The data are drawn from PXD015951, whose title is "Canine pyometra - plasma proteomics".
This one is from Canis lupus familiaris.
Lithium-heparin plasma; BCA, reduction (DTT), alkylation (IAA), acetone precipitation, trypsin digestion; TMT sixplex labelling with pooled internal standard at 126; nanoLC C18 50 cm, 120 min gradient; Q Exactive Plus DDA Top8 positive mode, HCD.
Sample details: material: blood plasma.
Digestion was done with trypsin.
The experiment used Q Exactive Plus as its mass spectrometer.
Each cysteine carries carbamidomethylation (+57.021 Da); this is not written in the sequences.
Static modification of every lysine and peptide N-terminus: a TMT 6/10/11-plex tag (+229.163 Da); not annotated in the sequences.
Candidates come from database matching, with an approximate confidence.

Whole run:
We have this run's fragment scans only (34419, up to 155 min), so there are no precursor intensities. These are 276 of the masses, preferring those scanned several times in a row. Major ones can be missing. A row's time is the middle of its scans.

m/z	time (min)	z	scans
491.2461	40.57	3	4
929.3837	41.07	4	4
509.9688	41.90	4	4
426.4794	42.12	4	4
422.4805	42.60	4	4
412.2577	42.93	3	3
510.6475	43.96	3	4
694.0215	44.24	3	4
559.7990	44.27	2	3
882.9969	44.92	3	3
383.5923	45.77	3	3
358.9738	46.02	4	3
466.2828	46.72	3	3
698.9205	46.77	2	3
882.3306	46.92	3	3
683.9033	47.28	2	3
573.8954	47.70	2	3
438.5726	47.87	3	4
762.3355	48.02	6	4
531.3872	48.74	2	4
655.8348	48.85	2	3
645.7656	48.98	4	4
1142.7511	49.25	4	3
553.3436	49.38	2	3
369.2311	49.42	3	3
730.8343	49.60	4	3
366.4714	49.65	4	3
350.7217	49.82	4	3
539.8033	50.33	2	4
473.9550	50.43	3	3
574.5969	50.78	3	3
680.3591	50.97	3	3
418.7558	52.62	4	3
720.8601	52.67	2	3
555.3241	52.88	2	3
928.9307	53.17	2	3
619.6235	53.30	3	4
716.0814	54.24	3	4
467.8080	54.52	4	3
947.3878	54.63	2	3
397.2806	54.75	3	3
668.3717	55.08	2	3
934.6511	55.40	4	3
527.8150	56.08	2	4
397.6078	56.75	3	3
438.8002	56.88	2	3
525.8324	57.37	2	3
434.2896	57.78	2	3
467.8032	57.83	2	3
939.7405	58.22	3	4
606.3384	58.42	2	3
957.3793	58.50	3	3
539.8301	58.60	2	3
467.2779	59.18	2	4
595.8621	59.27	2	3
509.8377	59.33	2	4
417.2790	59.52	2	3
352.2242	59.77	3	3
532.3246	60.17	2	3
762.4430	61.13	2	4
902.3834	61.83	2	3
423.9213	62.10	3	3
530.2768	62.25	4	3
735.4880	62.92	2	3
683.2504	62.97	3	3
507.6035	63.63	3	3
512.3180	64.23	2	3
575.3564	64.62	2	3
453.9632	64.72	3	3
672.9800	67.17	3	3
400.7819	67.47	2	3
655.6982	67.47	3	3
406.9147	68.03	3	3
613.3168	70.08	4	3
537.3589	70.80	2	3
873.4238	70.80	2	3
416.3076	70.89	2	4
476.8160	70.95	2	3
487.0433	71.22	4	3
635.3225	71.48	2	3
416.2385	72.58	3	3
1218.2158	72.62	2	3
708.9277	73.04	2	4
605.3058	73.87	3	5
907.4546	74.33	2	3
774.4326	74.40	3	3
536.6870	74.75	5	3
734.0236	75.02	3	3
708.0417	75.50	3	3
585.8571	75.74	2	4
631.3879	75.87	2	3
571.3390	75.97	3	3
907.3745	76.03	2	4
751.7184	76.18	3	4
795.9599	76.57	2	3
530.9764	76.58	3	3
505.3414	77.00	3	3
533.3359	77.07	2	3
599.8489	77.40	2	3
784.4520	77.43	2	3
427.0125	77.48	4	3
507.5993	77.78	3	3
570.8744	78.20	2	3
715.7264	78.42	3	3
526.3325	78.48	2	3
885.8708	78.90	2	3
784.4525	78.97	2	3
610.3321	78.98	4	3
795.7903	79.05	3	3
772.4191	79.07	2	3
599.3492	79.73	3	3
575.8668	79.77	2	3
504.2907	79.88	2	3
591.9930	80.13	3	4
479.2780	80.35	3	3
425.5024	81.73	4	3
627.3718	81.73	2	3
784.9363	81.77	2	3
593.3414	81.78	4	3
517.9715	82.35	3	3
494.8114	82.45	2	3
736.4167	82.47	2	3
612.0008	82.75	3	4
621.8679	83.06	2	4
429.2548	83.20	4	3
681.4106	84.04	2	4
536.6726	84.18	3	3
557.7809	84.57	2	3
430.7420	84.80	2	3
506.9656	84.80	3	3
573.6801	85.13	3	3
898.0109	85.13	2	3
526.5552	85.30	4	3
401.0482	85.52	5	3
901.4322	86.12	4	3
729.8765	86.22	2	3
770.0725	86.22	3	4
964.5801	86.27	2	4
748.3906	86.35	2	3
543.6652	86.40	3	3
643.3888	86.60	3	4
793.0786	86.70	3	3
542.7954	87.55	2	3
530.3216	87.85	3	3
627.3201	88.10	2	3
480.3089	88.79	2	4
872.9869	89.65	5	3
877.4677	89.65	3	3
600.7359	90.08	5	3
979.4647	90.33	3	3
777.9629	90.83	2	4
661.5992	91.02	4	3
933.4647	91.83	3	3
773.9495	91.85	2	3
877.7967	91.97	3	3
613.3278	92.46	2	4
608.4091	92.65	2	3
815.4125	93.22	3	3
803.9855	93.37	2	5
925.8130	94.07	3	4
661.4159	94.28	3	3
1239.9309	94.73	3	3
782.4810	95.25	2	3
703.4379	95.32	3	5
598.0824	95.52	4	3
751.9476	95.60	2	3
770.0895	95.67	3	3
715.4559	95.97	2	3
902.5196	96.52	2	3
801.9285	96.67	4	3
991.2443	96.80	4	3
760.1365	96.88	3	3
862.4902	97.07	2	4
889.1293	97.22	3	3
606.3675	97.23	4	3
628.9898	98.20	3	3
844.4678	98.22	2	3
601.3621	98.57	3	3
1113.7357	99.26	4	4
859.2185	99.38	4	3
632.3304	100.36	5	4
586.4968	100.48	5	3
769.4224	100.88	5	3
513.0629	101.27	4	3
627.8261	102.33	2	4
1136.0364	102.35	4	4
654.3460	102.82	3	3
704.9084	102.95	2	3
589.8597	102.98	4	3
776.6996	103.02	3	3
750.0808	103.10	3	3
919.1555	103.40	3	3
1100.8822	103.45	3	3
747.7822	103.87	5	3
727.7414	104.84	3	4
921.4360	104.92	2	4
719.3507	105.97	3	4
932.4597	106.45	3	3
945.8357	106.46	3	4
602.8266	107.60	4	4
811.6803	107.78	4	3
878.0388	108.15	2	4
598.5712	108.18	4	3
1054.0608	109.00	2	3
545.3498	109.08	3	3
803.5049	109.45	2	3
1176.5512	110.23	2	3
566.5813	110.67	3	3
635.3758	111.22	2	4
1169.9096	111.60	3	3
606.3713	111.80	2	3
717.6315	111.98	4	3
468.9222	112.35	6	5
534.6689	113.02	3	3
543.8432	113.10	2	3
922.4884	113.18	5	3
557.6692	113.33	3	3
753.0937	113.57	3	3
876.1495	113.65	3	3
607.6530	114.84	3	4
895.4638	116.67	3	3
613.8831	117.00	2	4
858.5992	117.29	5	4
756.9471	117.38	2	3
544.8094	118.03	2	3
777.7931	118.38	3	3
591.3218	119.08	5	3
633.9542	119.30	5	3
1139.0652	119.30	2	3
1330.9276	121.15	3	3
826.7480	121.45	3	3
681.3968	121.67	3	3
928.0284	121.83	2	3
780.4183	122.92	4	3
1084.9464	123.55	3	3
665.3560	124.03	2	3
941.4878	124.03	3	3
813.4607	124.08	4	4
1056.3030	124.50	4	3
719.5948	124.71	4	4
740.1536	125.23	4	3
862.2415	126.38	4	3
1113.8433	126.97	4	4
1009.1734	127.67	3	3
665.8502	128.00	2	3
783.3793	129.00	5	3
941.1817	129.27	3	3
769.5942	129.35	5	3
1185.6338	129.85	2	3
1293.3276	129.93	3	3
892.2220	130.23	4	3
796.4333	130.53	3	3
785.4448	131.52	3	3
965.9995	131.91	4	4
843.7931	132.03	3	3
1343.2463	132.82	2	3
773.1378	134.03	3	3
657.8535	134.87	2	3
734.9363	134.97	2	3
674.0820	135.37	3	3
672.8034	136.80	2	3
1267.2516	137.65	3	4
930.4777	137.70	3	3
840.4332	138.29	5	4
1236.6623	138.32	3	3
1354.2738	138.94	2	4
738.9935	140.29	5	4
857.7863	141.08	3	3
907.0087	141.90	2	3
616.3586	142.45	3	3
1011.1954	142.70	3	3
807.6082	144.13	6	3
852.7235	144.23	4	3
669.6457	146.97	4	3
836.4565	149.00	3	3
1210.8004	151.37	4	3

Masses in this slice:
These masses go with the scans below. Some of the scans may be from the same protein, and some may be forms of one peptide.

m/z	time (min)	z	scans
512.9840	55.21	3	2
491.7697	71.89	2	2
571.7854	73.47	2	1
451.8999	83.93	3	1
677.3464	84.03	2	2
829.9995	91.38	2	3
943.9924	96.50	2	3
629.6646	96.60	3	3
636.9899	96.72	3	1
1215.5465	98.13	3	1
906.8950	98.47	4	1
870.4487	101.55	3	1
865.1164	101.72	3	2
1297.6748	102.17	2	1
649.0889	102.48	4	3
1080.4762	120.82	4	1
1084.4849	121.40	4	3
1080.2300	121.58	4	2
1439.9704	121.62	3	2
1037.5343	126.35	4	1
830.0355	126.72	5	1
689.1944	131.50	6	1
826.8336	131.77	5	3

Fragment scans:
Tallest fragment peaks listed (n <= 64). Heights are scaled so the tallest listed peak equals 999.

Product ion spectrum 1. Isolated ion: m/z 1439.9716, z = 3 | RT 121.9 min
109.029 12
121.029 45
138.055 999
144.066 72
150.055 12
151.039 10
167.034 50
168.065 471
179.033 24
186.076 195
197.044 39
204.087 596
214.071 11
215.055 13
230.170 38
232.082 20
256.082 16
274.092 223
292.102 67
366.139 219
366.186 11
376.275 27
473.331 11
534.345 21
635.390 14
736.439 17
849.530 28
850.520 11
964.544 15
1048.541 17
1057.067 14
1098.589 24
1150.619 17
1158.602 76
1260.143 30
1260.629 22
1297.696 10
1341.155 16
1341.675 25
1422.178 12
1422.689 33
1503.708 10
Best hit: GN(HexNAc4Hex5NeuAc2)QTWFWDLTTGTK
Reliability: 90%
From: Hemopexin (HPX, A0A8C0T7L3)
Peak identities: y(1) (376.28), y(3) (534.35), y(4) (635.39), y(5) (736.44), y(6) (849.53), y(7) (964.54), y(8) (1150.62), y(9) (1297.70), oxonium HexNAc fragment (138.06), oxonium HexNAc fragment (144.07), oxonium HexNAc-2H2O (168.07), oxonium HexNAc-H2O (186.08), oxonium HexNAc (204.09), oxonium NeuAc-H2O (274.09), oxonium NeuAc (292.10), oxonium HexHexNAc (366.14), Y0^2+ (1057.07), Y1^2+ (1158.60), Y2^2+ (1260.14), Y3^2+ (1341.16), Y4^2+ (1422.18), whole tag (230.17), Y4^2+ M+1 (1422.69)

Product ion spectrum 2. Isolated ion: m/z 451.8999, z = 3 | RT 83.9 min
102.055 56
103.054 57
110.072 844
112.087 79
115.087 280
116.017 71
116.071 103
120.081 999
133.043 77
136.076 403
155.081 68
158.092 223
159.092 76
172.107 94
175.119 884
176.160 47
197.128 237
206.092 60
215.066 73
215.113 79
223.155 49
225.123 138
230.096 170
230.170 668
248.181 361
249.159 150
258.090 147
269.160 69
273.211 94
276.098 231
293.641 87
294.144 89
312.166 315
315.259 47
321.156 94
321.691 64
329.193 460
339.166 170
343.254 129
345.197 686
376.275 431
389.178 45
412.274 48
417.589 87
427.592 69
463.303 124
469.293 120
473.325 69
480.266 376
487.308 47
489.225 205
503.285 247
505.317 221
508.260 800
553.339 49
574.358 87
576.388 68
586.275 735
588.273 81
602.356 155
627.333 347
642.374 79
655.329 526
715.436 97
Best hit: DYFIPCPGR
Reliability: 99%
From: Hemopexin (HPX, A0A8C0T7L3)
Peak identities: y(1) (175.12), y(3) (329.19), y(4) (489.23), y(5) (586.28), y(5)^2+ (293.64), b(1) (345.20), b(2) (508.26), b(3) (655.33), y(1)-NH3 (158.09), y(2)-NH3 (215.11), y(3)-NH3 (312.17), a(2) (480.27), a(3) (627.33), int. PG (155.08), int. PC-CO (230.10), int. PC (258.09), immonium R-NH3 (112.09), immonium F (120.08), immonium C(cam) (133.04), immonium Y (136.08), whole tag (230.17)

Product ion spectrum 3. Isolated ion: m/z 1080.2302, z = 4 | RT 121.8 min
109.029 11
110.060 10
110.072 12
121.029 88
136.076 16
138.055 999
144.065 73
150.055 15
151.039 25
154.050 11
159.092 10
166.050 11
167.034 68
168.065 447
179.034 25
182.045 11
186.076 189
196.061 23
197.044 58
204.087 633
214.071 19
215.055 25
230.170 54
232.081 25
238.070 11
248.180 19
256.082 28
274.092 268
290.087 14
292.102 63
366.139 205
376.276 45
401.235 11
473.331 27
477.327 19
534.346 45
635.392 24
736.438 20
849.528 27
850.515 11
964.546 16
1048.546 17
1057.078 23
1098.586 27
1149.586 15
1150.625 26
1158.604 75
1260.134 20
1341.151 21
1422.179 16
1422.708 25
Best hit: GN(HexNAc4Hex5NeuAc2)QTWFWDLTTGTK
Reliability: 90%
From: Hemopexin (HPX, A0A8C0T7L3)
Peak identities: y(1) (376.28), y(2) (477.33), y(3) (534.35), y(4) (635.39), y(5) (736.44), y(6) (849.53), y(7) (964.55), y(8) (1150.63), b(2) (401.24), b(7) (1149.59), oxonium HexNAc fragment (138.06), oxonium HexNAc fragment (144.07), oxonium HexNAc-2H2O (168.07), oxonium HexNAc-H2O (186.08), oxonium HexNAc (204.09), oxonium NeuAc-H2O (274.09), oxonium NeuAc (292.10), oxonium HexHexNAc (366.14), Y0^2+ (1057.08), Y1^2+ (1158.60), Y2^2+ (1260.13), Y3^2+ (1341.15), Y4^2+ (1422.18), immonium W (159.09), whole tag (230.17)

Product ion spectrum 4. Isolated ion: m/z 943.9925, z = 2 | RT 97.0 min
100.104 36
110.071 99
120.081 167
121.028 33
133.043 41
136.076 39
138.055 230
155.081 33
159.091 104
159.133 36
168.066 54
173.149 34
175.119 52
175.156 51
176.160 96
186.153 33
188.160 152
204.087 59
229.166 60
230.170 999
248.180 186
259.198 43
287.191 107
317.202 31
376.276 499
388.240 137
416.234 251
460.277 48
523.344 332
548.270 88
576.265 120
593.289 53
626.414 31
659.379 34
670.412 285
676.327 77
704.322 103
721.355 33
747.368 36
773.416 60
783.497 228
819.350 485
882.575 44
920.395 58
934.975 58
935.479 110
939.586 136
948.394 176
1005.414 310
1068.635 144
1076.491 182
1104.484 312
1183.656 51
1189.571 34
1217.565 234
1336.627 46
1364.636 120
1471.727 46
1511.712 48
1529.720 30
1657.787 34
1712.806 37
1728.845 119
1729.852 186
Best hit: GECQDEGVLFFK
Reliability: 99%
From: Hemopexin (HPX, A0A8C0T7L3)
Peak identities: y(1) (376.28), y(2) (523.34), y(3) (670.41), y(4) (783.50), y(6) (939.59), y(7) (1068.64), y(8) (1183.66), b(1) (287.19), b(2) (416.23), b(3) (576.27), b(4) (704.32), b(5) (819.35), b(6) (948.39), b(7) (1005.41), b(8) (1104.48), b(9) (1217.57), b(10) (1364.64), b(11) (1511.71), a(1) (259.20), a(2) (388.24), a(3) (548.27), a(4) (676.33), a(6) (920.40), a(8) (1076.49), a(9) (1189.57), prec-NH3^2+ (935.48), immonium F (120.08), immonium C(cam) (133.04), whole tag (230.17)

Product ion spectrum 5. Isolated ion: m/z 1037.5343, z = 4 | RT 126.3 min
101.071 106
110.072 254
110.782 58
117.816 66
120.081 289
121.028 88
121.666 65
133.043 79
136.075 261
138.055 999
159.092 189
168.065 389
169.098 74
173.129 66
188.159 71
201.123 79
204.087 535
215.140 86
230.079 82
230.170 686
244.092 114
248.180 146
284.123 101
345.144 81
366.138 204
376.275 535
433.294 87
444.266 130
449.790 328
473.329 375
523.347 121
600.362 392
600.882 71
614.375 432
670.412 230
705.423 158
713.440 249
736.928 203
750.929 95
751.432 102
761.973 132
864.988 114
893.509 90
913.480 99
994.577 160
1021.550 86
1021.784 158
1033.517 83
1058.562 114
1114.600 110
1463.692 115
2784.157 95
Best hit: VKPDVTELCLDGWSFDATTLDEHGAM(ox)LFFK as its M+1 isotope
Reliability: 80%
Not ruled out: VKPDVTELCLDGWSFDATTLDEH(ox)GAMLFFK as its M+1 isotope - 10%
The peaks do not settle the modification site.
From: Hemopexin (HPX, A0A8C0T7L3)
Peak identities (best match): y(1) (376.28), y(2) (523.35), y(3) (670.41), y(14)^2+ (913.48), b(4)^2+ (449.79), b(7)^2+ (614.38), b(9)^2+ (750.93), b(11)^2+ (864.99), b(12)^2+ (893.51), b(14)-NH3^2+ (1021.55), immonium H (110.07), immonium F (120.08), immonium C(cam) (133.04), immonium W (159.09), whole tag (230.17), b(9)^2+ M+1 (751.43)

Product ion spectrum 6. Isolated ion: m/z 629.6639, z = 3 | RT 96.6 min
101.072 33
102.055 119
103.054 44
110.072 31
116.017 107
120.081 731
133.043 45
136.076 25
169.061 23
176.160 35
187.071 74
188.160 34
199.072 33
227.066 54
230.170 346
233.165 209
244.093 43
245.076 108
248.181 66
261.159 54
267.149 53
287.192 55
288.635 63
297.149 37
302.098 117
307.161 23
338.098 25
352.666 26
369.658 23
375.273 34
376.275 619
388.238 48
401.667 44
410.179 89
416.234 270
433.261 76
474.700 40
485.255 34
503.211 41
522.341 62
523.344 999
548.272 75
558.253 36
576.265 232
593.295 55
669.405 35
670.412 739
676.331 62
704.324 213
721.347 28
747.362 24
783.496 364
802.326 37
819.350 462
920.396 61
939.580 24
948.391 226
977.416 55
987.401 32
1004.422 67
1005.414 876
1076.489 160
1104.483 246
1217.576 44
Same neutral mass as scan 4, in a different charge state and at about the same time. Recurring here: that scan's b(7), b(8), b(9), y(1), y(2), y(3), y(4) and y(6).
Best hit: GECQDEGVLFFK
Reliability: 99%
From: Hemopexin (HPX, A0A8C0T7L3)
Peak identities: y(1) (376.28), y(2) (523.34), y(3) (670.41), y(4) (783.50), y(6) (939.58), b(1) (287.19), b(2) (416.23), b(3) (576.27), b(4) (704.32), b(5) (819.35), b(6) (948.39), b(7) (1005.41), b(8) (1104.48), b(9) (1217.58), b(3)-H2O (558.25), b(5)-NH3 (802.33), b(7)-H2O (987.40), a(2) (388.24), a(3) (548.27), a(4) (676.33), a(6) (920.40), a(7) (977.42), a(8) (1076.49), int. EG-H2O (169.06), int. EG (187.07), int. DE-H2O (227.07), int. LF-CO (233.17), int. QD (244.09), int. DE (245.08), int. LF (261.16), int. DEG (302.10), immonium Q (101.07), immonium E (102.06), immonium F (120.08), immonium C(cam) (133.04), whole tag (230.17)

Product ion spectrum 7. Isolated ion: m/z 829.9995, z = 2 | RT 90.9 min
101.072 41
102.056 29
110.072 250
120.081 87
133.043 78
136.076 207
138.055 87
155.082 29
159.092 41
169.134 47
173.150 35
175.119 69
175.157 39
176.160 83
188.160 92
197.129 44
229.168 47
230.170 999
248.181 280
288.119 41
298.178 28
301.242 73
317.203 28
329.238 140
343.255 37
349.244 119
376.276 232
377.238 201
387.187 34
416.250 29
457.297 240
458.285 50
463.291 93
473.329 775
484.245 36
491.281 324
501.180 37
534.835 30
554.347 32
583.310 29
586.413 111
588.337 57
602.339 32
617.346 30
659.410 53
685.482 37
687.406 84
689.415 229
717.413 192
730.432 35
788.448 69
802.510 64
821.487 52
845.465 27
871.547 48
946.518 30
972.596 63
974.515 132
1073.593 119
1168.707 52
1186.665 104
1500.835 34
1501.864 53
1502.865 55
Best hit: FNPVTGEVLPK
Reliability: 99%
From: Hemopexin (HPX, A0A8C0T7L3)
Peak identities: y(1) (376.28), y(2) (473.33), y(3) (586.41), y(4) (685.48), y(6) (871.55), y(7) (972.60), y(9) (1168.71), b(1) (377.24), b(2) (491.28), b(3) (588.34), b(4) (687.41), b(5) (788.45), b(6) (845.47), b(7) (974.52), b(8) (1073.59), b(9) (1186.67), a(1) (349.24), a(2) (463.29), a(4) (659.41), a(7) (946.52), prec-NH3^2+ (821.49), int. PV-CO (169.13), int. PV (197.13), int. TGE (288.12), int. PVT (298.18), int. VTGE (387.19), int. PVTGEV (583.31), immonium E (102.06), immonium F (120.08), whole tag (230.17)

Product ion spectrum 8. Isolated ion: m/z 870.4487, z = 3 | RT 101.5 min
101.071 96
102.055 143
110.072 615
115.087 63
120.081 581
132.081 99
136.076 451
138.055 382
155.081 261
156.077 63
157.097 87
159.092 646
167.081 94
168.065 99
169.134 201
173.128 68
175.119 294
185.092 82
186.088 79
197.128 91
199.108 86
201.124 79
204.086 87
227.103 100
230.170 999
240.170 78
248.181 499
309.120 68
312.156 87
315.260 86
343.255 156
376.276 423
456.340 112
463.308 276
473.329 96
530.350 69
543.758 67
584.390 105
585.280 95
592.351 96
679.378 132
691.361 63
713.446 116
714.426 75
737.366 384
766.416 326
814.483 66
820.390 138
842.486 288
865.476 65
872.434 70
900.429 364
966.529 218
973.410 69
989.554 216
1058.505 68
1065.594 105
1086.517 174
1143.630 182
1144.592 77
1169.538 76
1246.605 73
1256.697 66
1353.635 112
Best hit: LLQEEFPGIPSPVDAAVECH(ox)R
Reliability: 60%
Not ruled out: LLQEEFPGIPSP(ox)VDAAVECHR - 5%
The peaks do not settle the modification site.
From: Hemopexin (HPX, A0A8C0T7L3), if the peptide is right
Peak identities (best match): y(1) (175.12), y(8) (973.41), y(10) (1169.54), y(10)^2+ (585.28), y(12) (1353.64), b(1) (343.26), b(2) (456.34), b(3) (584.39), b(4) (713.45), b(5) (842.49), b(6) (989.55), b(8) (1143.63), b(9) (1256.70), y(2)-NH3^2+ (156.08), a(1) (315.26), int. PVD (312.16), immonium Q (101.07), immonium E (102.06), immonium H (110.07), immonium F (120.08), whole tag (230.17)

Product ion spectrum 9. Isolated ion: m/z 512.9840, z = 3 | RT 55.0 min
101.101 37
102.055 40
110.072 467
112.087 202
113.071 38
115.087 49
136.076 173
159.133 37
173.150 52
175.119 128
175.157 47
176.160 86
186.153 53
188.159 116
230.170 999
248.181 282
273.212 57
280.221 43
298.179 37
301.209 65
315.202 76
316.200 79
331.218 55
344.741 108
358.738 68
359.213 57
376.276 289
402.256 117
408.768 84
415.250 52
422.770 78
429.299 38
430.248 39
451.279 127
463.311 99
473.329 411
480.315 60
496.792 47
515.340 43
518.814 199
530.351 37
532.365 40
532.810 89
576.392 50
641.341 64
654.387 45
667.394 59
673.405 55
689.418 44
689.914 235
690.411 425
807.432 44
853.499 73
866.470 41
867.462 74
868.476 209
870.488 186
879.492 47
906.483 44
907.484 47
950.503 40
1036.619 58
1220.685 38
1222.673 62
Best hit: KEQGYPK
Reliability: 99%
From: Hemopexin (HPX, A0A8C0T7L3)
Peak identities: y(1) (376.28), y(2) (473.33), b(2)^2+ (358.74), b(3)^2+ (422.77), b(4)^2+ (451.28), b(5)^2+ (532.81), immonium E (102.06), immonium Y (136.08), whole tag (230.17)

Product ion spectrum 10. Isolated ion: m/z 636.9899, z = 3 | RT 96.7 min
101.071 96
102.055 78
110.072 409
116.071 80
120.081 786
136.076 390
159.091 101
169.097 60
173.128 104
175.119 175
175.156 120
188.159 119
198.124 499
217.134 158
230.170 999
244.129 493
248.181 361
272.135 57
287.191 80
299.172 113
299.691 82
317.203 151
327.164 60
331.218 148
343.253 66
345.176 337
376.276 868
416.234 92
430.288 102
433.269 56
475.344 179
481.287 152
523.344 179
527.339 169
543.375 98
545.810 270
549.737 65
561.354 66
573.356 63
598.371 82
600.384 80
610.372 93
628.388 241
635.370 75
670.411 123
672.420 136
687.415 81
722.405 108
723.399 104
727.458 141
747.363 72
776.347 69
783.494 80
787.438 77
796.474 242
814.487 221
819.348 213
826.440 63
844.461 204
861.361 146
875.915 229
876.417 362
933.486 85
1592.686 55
Against scan 4, this peptide measures about 21.98 Da heavier. Shared peaks include that scan's b(1), b(2), b(5), y(1), y(2), y(3) and y(4).
Best hit: GECQDEGVLFFK with a sodium ion in place of a proton (+21.982 Da); the site is not settled
Reliability: 90%
From: Hemopexin (HPX, A0A8C0T7L3)
Peak identities: y(1) (376.28), y(2) (523.34), y(3) (670.41), y(4) (783.49), y(7)^2+ (545.81), y(10)^2+ (747.36), b(1) (287.19), b(2) (416.23), b(5) (819.35), y(5)-NH3^2+ (433.27), immonium Q (101.07), immonium E (102.06), immonium F (120.08), whole tag (230.17)

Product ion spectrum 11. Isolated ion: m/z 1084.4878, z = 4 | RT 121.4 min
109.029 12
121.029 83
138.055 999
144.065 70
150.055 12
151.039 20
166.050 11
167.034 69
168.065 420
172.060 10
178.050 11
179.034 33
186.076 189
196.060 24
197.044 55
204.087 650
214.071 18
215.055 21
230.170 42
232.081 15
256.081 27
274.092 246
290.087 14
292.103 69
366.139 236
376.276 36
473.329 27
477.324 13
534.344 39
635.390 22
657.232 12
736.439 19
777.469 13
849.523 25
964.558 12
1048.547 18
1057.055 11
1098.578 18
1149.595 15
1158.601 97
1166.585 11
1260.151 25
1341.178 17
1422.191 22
Best hit: GNQTWFWDLTTGTK carrying about 2222 Da of N-glycan of unsettled composition
Reliability: 90%
From: Hemopexin (HPX, A0A8C0T7L3)
Peak identities: y(1) (376.28), y(2) (477.32), y(3) (534.34), y(4) (635.39), y(5) (736.44), y(6) (849.52), y(7) (964.56), oxonium HexNAc fragment (138.06), oxonium HexNAc fragment (144.07), oxonium HexNAc-2H2O (168.07), oxonium HexNAc-H2O (186.08), oxonium HexNAc (204.09), oxonium NeuAc-H2O (274.09), oxonium NeuAc (292.10), oxonium HexHexNAc (366.14), oxonium HexHexNAcNeuAc (657.23), Y0^2+ (1057.06), Y1^2+ (1158.60), Y4^2+ (1422.19), whole tag (230.17)

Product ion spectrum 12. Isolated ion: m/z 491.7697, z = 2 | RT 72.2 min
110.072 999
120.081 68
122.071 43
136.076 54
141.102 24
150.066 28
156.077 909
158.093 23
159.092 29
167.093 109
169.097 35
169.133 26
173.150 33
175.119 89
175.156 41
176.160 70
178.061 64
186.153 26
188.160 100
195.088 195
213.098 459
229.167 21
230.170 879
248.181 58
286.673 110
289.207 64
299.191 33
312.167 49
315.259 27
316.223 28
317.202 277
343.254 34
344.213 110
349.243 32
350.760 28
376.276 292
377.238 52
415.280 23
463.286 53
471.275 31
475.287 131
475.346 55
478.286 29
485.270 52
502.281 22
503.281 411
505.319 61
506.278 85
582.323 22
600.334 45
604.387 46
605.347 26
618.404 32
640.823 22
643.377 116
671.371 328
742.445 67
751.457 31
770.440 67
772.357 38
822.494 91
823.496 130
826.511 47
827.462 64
Best hit: SWPAVGH
Reliability: 98%
From: Hemopexin (HPX, A0A8C0T7L3)
Peak identities: y(1) (156.08), y(2) (213.10), y(3) (312.17), b(1) (317.20), b(2) (503.28), b(3) (600.33), b(4) (671.37), b(5) (770.44), b(6) (827.46), y(2)-H2O (195.09), b(2)-H2O (485.27), b(3)-H2O (582.32), a(1) (289.21), a(2) (475.29), a(4) (643.38), a(5) (742.45), int. PA-CO (141.10), int. PA (169.10), immonium H (110.07), immonium W (159.09), whole tag (230.17)

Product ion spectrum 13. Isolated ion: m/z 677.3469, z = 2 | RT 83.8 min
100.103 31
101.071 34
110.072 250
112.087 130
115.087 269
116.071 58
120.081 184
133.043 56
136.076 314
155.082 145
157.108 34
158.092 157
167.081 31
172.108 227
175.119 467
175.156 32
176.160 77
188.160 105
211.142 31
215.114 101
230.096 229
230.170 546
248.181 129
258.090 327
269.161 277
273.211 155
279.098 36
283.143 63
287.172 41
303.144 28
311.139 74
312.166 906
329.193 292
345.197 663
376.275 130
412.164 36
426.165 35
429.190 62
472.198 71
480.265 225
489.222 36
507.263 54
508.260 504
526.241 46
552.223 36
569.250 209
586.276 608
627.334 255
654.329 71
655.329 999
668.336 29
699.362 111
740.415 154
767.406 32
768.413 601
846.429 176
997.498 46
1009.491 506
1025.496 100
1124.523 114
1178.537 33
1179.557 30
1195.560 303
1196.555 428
The same neutral mass as scan 2, in a different charge state and at about the same time. Recurring here: that scan's b(1), b(2), b(3), y(1), y(3), y(4) and y(5).
Best hit: DYFIPCPGR
Reliability: 99%
From: Hemopexin (HPX, A0A8C0T7L3)
Peak identities: y(1) (175.12), y(3) (329.19), y(4) (489.22), y(5) (586.28), y(6) (699.36), y(7) (846.43), y(8) (1009.49), b(1) (345.20), b(2) (508.26), b(3) (655.33), b(4) (768.41), b(6) (1025.50), y(1)-H2O (157.11), y(1)-NH3 (158.09), y(2)-NH3 (215.11), y(3)-NH3 (312.17), y(4)-NH3 (472.20), y(5)-NH3 (569.25), a(2) (480.27), a(3) (627.33), a(4) (740.42), a(6) (997.50), prec-H2O^2+ (668.34), int. PG (155.08), int. IP (211.14), int. PC-CO (230.10), int. PC (258.09), int. YF-CO (283.14), int. YF (311.14), int. PCPG (412.16), immonium R-NH3 (112.09), immonium F (120.08), immonium C(cam) (133.04), immonium Y (136.08), whole tag (230.17)

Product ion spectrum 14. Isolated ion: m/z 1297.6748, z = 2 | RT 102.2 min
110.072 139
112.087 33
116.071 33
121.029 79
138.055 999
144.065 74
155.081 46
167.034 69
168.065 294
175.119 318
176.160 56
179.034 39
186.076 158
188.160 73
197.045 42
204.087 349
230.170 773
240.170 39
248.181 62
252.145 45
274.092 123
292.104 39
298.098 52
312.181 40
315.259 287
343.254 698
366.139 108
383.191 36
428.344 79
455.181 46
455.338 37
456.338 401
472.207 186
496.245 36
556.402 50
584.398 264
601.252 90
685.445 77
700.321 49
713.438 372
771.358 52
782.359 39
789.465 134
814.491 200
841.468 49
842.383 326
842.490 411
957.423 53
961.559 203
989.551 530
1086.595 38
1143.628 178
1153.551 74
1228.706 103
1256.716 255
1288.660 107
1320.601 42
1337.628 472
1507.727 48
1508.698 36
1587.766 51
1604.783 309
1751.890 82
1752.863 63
Best hit: LLQEEFPGIPSPVDAAVECHR as its M+1 isotope
Reliability: 99%
From: Hemopexin (HPX, A0A8C0T7L3)
Peak identities: y(1) (175.12), y(2) (312.18), y(3) (472.21), y(4) (601.25), y(5) (700.32), y(6) (771.36), y(7) (842.38), y(8) (957.42), y(10) (1153.55), y(12) (1337.63), y(14) (1507.73), y(15) (1604.78), b(1) (343.25), b(2) (456.34), b(3) (584.40), b(4) (713.44), b(5) (842.49), b(6) (989.55), b(7) (1086.60), b(8) (1143.63), b(9) (1256.72), y(3)-NH3 (455.18), y(12)-NH3 (1320.60), y(15)-NH3 (1587.77), a(1) (315.26), a(2) (428.34), a(3) (556.40), a(4) (685.45), a(5) (814.49), a(6) (961.56), prec-NH3^2+ (1288.66), int. PG (155.08), int. CH (298.10), int. PVDA (383.19), int. PSPVD (496.25), immonium H (110.07), immonium R-NH3 (112.09), whole tag (230.17)

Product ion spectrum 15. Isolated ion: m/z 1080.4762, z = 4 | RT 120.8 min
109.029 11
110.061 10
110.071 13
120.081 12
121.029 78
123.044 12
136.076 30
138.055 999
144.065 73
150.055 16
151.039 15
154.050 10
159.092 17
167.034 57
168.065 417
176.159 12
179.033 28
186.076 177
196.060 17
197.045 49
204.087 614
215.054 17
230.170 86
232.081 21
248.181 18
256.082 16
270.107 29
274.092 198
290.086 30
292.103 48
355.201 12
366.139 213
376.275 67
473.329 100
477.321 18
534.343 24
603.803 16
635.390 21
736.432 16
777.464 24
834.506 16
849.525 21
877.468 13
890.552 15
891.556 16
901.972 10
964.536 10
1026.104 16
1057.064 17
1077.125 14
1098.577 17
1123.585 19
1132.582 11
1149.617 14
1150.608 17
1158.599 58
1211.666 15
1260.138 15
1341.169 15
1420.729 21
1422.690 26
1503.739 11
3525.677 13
Best hit: GN(HexNAc4Hex5NeuAc2)QTWFWDLTTGTK as its M+1 isotope
Reliability: 90%
From: Hemopexin (HPX, A0A8C0T7L3)
Peak identities: y(1) (376.28), y(2) (477.32), y(3) (534.34), y(4) (635.39), y(5) (736.43), y(6) (849.53), y(7) (964.54), y(8) (1150.61), oxonium HexNAc fragment (138.06), oxonium HexNAc fragment (144.07), oxonium HexNAc-2H2O (168.07), oxonium HexNAc-H2O (186.08), oxonium HexNAc (204.09), oxonium NeuAc-H2O (274.09), oxonium NeuAc (292.10), oxonium HexHexNAc (366.14), Y0^2+ (1057.06), Y1^2+ (1158.60), Y2^2+ (1260.14), Y3^2+ (1341.17), immonium F (120.08), immonium W (159.09), whole tag (230.17)

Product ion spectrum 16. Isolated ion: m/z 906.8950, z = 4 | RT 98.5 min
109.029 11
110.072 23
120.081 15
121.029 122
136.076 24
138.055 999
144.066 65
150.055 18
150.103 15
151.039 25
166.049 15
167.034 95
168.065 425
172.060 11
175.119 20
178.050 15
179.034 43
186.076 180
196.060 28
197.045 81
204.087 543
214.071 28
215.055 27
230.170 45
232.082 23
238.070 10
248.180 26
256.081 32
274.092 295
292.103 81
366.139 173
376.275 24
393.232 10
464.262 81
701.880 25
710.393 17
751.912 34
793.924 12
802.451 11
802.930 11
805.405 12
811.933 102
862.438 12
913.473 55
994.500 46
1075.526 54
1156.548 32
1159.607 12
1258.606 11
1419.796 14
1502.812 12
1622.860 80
Best hit: N(HexNAc4Hex5NeuAc2)LTSPVDAAFR
Reliability: 90%
From: Hemopexin (HPX, A0A8C0T7L3)
Peak identities: y(1) (175.12), y(3) (393.23), y(4) (464.26), y(8) (862.44), oxonium HexNAc fragment (138.06), oxonium HexNAc fragment (144.07), oxonium HexNAc-2H2O (168.07), oxonium HexNAc-H2O (186.08), oxonium HexNAc (204.09), oxonium NeuAc-H2O (274.09), oxonium NeuAc (292.10), oxonium HexHexNAc (366.14), Y0^2+ (710.39), Y1^2+ (811.93), Y2^2+ (913.47), Y3^2+ (994.50), Y4^2+ (1075.53), Y5^2+ (1156.55), Y0 (1419.80), Y1 (1622.86), immonium F (120.08), whole tag (230.17)

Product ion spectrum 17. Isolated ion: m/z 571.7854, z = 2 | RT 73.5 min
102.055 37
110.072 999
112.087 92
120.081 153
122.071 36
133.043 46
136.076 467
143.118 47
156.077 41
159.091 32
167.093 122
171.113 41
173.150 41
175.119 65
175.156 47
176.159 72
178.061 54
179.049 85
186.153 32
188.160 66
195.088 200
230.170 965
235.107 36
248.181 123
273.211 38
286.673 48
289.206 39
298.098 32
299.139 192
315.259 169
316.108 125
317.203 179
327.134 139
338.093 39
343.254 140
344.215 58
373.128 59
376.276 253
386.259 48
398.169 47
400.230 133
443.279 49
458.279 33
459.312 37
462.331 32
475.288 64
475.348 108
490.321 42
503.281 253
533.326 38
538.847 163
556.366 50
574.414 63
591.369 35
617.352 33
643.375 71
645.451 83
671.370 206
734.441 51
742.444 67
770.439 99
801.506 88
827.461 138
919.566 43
Relative to scan 12, the neutral mass is about 160.03 Da heavier. Shared peaks include scan 12's b(1), b(2), b(4), b(5) and b(6). Shifted by that mass: that scan's y(1) to 316.11 (y(2) here), y(2) to 373.13 (y(3) here).
Best hit: SWPAVGHC
Reliability: 98%
From: Hemopexin (HPX, A0A8C0T7L3)
Peak identities: y(1) (179.05), y(2) (316.11), y(3) (373.13), b(1) (317.20), b(2) (503.28), b(4) (671.37), b(5) (770.44), b(6) (827.46), y(2)-H2O (298.10), a(1) (289.21), a(2) (475.29), a(4) (643.38), a(5) (742.44), immonium H (110.07), immonium C(cam) (133.04), immonium W (159.09), whole tag (230.17)

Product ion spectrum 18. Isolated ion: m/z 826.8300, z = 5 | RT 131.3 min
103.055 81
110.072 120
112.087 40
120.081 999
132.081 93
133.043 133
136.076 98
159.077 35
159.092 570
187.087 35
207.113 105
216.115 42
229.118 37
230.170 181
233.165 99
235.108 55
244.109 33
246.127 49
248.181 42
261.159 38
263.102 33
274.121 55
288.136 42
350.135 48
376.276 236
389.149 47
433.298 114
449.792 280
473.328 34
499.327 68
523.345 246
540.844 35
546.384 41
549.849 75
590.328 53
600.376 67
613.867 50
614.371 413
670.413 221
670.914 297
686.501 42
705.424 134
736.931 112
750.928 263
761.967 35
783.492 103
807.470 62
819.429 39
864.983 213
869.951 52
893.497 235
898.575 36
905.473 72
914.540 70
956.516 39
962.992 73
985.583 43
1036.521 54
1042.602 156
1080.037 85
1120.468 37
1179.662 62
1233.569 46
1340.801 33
Best hit: VKPDVTELCLDGWSFDATTLDEHGAMLFFK
Reliability: 99%
From: Hemopexin (HPX, A0A8C0T7L3)
Peak identities: y(1) (376.28), y(2) (523.35), y(3) (670.41), y(4) (783.49), y(5) (914.54), y(6) (985.58), y(7) (1042.60), y(8) (1179.66), y(8)^2+ (590.33), y(12)^2+ (819.43), y(13)^2+ (869.95), y(14)^2+ (905.47), y(15)^2+ (962.99), y(16)^2+ (1036.52), y(17)^2+ (1080.04), b(2) (686.50), b(4) (898.58), b(4)^2+ (449.79), b(5)^2+ (499.33), b(6)^2+ (549.85), b(7)^2+ (614.37), b(8)^2+ (670.91), b(9)^2+ (750.93), b(10)^2+ (807.47), b(11)^2+ (864.98), b(12)^2+ (893.50), b(6)-H2O^2+ (540.84), int. SF-CO (207.11), int. GW-CO (216.12), int. LD (229.12), int. LF-CO (233.17), int. SF (235.11), int. GW (244.11), int. LC-CO (246.13), int. LF (261.16), int. FD (263.10), int. LC (274.12), int. SFD (350.14), int. CLD (389.15), immonium H (110.07), immonium F (120.08), immonium C(cam) (133.04), immonium W (159.09), whole tag (230.17)

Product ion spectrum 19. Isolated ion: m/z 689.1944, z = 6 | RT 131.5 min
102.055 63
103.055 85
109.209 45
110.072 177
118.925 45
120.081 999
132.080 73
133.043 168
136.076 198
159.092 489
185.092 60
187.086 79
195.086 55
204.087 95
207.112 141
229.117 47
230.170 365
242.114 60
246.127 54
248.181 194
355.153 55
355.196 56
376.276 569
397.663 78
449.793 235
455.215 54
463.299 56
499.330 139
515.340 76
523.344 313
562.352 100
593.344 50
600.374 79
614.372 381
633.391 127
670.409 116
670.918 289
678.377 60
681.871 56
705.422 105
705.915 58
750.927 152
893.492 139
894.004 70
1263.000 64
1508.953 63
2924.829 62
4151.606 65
The same neutral mass as scan 18, at another charge and at about the same time. Recurring here: that scan's b(5)^2+, b(7)^2+, b(8)^2+, b(9)^2+, b(12)^2+, y(1), y(2) and y(3).
Best hit: VKPDVTELCLDGWSFDATTLDEHGAMLFFK
Reliability: 90%
From: Hemopexin (HPX, A0A8C0T7L3)
Peak identities: y(1) (376.28), y(2) (523.34), y(3) (670.41), b(4)^2+ (449.79), b(5)^2+ (499.33), b(7)^2+ (614.37), b(8)^2+ (670.92), b(9)^2+ (750.93), b(12)^2+ (893.49), int. HG (195.09), int. LD (229.12), immonium E (102.06), immonium H (110.07), immonium F (120.08), immonium C(cam) (133.04), immonium W (159.09), whole tag (230.17)

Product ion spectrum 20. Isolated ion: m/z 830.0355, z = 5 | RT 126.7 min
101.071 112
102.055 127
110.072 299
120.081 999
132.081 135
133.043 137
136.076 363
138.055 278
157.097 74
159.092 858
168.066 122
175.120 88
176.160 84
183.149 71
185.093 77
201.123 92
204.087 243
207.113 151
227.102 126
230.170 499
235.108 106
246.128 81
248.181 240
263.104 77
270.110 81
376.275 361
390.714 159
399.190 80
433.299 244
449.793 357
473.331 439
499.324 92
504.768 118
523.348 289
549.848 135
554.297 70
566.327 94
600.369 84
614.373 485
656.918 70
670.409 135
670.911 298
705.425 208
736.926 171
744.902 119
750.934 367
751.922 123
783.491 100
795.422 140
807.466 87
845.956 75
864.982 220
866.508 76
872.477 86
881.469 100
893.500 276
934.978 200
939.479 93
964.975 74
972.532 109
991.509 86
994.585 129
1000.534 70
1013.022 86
Against scan 19, the neutral mass is about 16.02 Da heavier. Recurring here: scan 19's b(5)^2+, b(7)^2+, b(8)^2+, b(9)^2+, b(12)^2+, y(1), y(2) and y(3).
Best hit: VKPDVTELCLDGWSFDATTLDEHGAM(ox)LFFK
Reliability: 90%
From: Hemopexin (HPX, A0A8C0T7L3)
Peak identities: y(1) (376.28), y(2) (523.35), y(3) (670.41), y(4) (783.49), b(4)^2+ (449.79), b(5)^2+ (499.32), b(6)^2+ (549.85), b(7)^2+ (614.37), b(8)^2+ (670.91), b(9)^2+ (750.93), b(10)^2+ (807.47), b(11)^2+ (864.98), b(12)^2+ (893.50), y(7)-CH4SO (994.59), int. VT (201.12), int. SF-CO (207.11), int. SF (235.11), int. FD (263.10), immonium E (102.06), immonium H (110.07), immonium F (120.08), immonium C(cam) (133.04), immonium W (159.09), whole tag (230.17)

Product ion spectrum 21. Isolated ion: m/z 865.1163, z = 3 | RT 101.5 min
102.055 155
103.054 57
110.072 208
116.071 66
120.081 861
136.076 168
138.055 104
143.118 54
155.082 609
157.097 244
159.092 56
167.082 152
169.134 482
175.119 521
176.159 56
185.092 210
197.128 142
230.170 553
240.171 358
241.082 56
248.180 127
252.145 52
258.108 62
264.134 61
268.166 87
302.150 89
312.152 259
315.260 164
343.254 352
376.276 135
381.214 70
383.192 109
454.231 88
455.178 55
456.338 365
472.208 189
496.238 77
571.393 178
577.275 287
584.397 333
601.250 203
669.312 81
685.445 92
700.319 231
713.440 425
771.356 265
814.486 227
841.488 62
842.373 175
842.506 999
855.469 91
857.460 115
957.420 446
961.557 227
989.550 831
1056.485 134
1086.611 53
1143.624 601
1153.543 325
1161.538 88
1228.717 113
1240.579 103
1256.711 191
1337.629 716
Best hit: LLQEEFPGIPSPVDAAVECHR
Reliability: 99%
From: Hemopexin (HPX, A0A8C0T7L3)
Peak identities: y(1) (175.12), y(3) (472.21), y(4) (601.25), y(5) (700.32), y(6) (771.36), y(8) (957.42), y(9) (1056.49), y(10) (1153.54), y(10)^2+ (577.28), y(11) (1240.58), y(12) (1337.63), y(12)^2+ (669.31), b(1) (343.25), b(2) (456.34), b(3) (584.40), b(4) (713.44), b(6) (989.55), b(7) (1086.61), b(8) (1143.62), b(9) (1256.71), y(3)-NH3 (455.18), a(1) (315.26), a(4) (685.45), a(6) (961.56), a(9) (1228.72), int. PG (155.08), int. PS-CO (157.10), int. PS-H2O (167.08), int. PV-CO (169.13), int. PS (185.09), int. PV (197.13), int. QE (258.11), int. PGI (268.17), int. FPG (302.15), int. PSPV (381.21), int. PVDA (383.19), int. PVDAA (454.23), int. PSPVD (496.24), immonium E (102.06), immonium H (110.07), immonium F (120.08), whole tag (230.17)

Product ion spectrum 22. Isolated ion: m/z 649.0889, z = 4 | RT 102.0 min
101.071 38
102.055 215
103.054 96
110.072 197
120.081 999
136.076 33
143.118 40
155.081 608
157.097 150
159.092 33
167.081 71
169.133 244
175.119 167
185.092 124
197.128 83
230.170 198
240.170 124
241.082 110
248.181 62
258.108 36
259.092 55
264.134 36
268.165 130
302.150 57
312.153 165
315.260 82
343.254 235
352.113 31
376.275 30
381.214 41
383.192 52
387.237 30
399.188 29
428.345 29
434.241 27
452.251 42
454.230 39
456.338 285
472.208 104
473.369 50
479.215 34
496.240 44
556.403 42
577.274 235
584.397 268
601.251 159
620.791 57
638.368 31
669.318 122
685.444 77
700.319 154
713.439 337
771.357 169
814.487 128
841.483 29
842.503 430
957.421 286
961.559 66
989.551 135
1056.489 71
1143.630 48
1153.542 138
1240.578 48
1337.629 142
Same neutral mass as scan 21, at another charge. Recurring here: that scan's y(6), y(8), y(9), y(10), y(10)^2+, y(11), y(12) and y(12)^2+.
Best hit: LLQEEFPGIPSPVDAAVECHR
Reliability: 99%
From: Hemopexin (HPX, A0A8C0T7L3)
Peak identities: y(1) (175.12), y(3) (472.21), y(4) (601.25), y(5) (700.32), y(6) (771.36), y(8) (957.42), y(8)^2+ (479.22), y(9) (1056.49), y(10) (1153.54), y(10)^2+ (577.27), y(11) (1240.58), y(11)^2+ (620.79), y(12) (1337.63), y(12)^2+ (669.32), b(1) (343.25), b(2) (456.34), b(3) (584.40), b(4) (713.44), b(6) (989.55), b(8) (1143.63), a(1) (315.26), a(2) (428.35), a(3) (556.40), a(4) (685.44), a(6) (961.56), int. PG (155.08), int. PS-CO (157.10), int. PS-H2O (167.08), int. PV-CO (169.13), int. PS (185.09), int. PV (197.13), int. EE-H2O (241.08), int. QE (258.11), int. EE (259.09), int. PGI (268.17), int. FPG (302.15), int. PVD (312.15), int. PSPV (381.21), int. PVDA (383.19), int. SPVD (399.19), int. PGIPS (452.25), int. PVDAA (454.23), int. PSPVD (496.24), immonium Q (101.07), immonium E (102.06), immonium H (110.07), immonium F (120.08), whole tag (230.17)

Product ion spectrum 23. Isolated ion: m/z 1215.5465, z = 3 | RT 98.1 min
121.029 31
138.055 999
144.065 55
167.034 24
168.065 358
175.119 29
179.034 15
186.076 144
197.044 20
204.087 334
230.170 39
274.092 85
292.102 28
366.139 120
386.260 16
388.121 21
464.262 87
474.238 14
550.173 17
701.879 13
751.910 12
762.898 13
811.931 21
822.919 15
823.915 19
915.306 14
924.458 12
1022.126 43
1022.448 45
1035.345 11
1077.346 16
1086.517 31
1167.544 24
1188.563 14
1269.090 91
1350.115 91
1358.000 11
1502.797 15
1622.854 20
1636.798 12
Best hit: not identified

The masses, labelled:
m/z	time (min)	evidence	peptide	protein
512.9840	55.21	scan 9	KEQGYPK	HPX
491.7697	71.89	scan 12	SWPAVGH	HPX
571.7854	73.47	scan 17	SWPAVGHC	HPX
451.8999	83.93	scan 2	DYFIPCPGR	HPX
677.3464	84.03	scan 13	DYFIPCPGR	HPX
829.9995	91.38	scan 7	FNPVTGEVLPK	HPX
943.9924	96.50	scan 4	GECQDEGVLFFK	HPX
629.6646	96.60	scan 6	GECQDEGVLFFK	HPX
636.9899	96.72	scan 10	GECQDEGVLFFK plus a sodium ion in place of a proton (+21.982 Da), site not determined	HPX
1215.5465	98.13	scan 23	unknown	-
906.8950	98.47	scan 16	N(HexNAc4Hex5NeuAc2)LTSPVDAAFR	HPX
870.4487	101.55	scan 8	LLQEEFPGIPSPVDAAVECH(ox)R (uncertain)	HPX, if the peptide is right
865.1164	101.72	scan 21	LLQEEFPGIPSPVDAAVECHR	HPX
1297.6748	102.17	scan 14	LLQEEFPGIPSPVDAAVECHR as its M+1 isotope	HPX
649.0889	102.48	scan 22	LLQEEFPGIPSPVDAAVECHR	HPX
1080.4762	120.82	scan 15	GN(HexNAc4Hex5NeuAc2)QTWFWDLTTGTK as its M+1 isotope	HPX
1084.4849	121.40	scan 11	GNQTWFWDLTTGTK with an N-glycan of about 2222 Da, composition not settled	HPX
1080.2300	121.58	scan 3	GN(HexNAc4Hex5NeuAc2)QTWFWDLTTGTK	HPX
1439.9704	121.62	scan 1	GN(HexNAc4Hex5NeuAc2)QTWFWDLTTGTK	HPX
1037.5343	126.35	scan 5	VKPDVTELCLDGWSFDATTLDEHGAM(ox)LFFK as its M+1 isotope (site uncertain)	HPX
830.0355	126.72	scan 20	VKPDVTELCLDGWSFDATTLDEHGAM(ox)LFFK	HPX
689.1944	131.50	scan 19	VKPDVTELCLDGWSFDATTLDEHGAMLFFK	HPX
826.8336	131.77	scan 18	VKPDVTELCLDGWSFDATTLDEHGAMLFFK	HPX

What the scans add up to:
- Scans 1, 2, 3, 4, 5, 6, 7, 9, 10, 11, 12, 13, 14, 15, 16, 17, 18, 19, 20, 21 and 22: 10 peptides of Hemopexin (HPX, A0A8C0T7L3). These scans cover residues 38-67, 88-98, 120-173, 177-184, 205-215 and 222-230 of its 458 residues. Scan 8 may belong here too.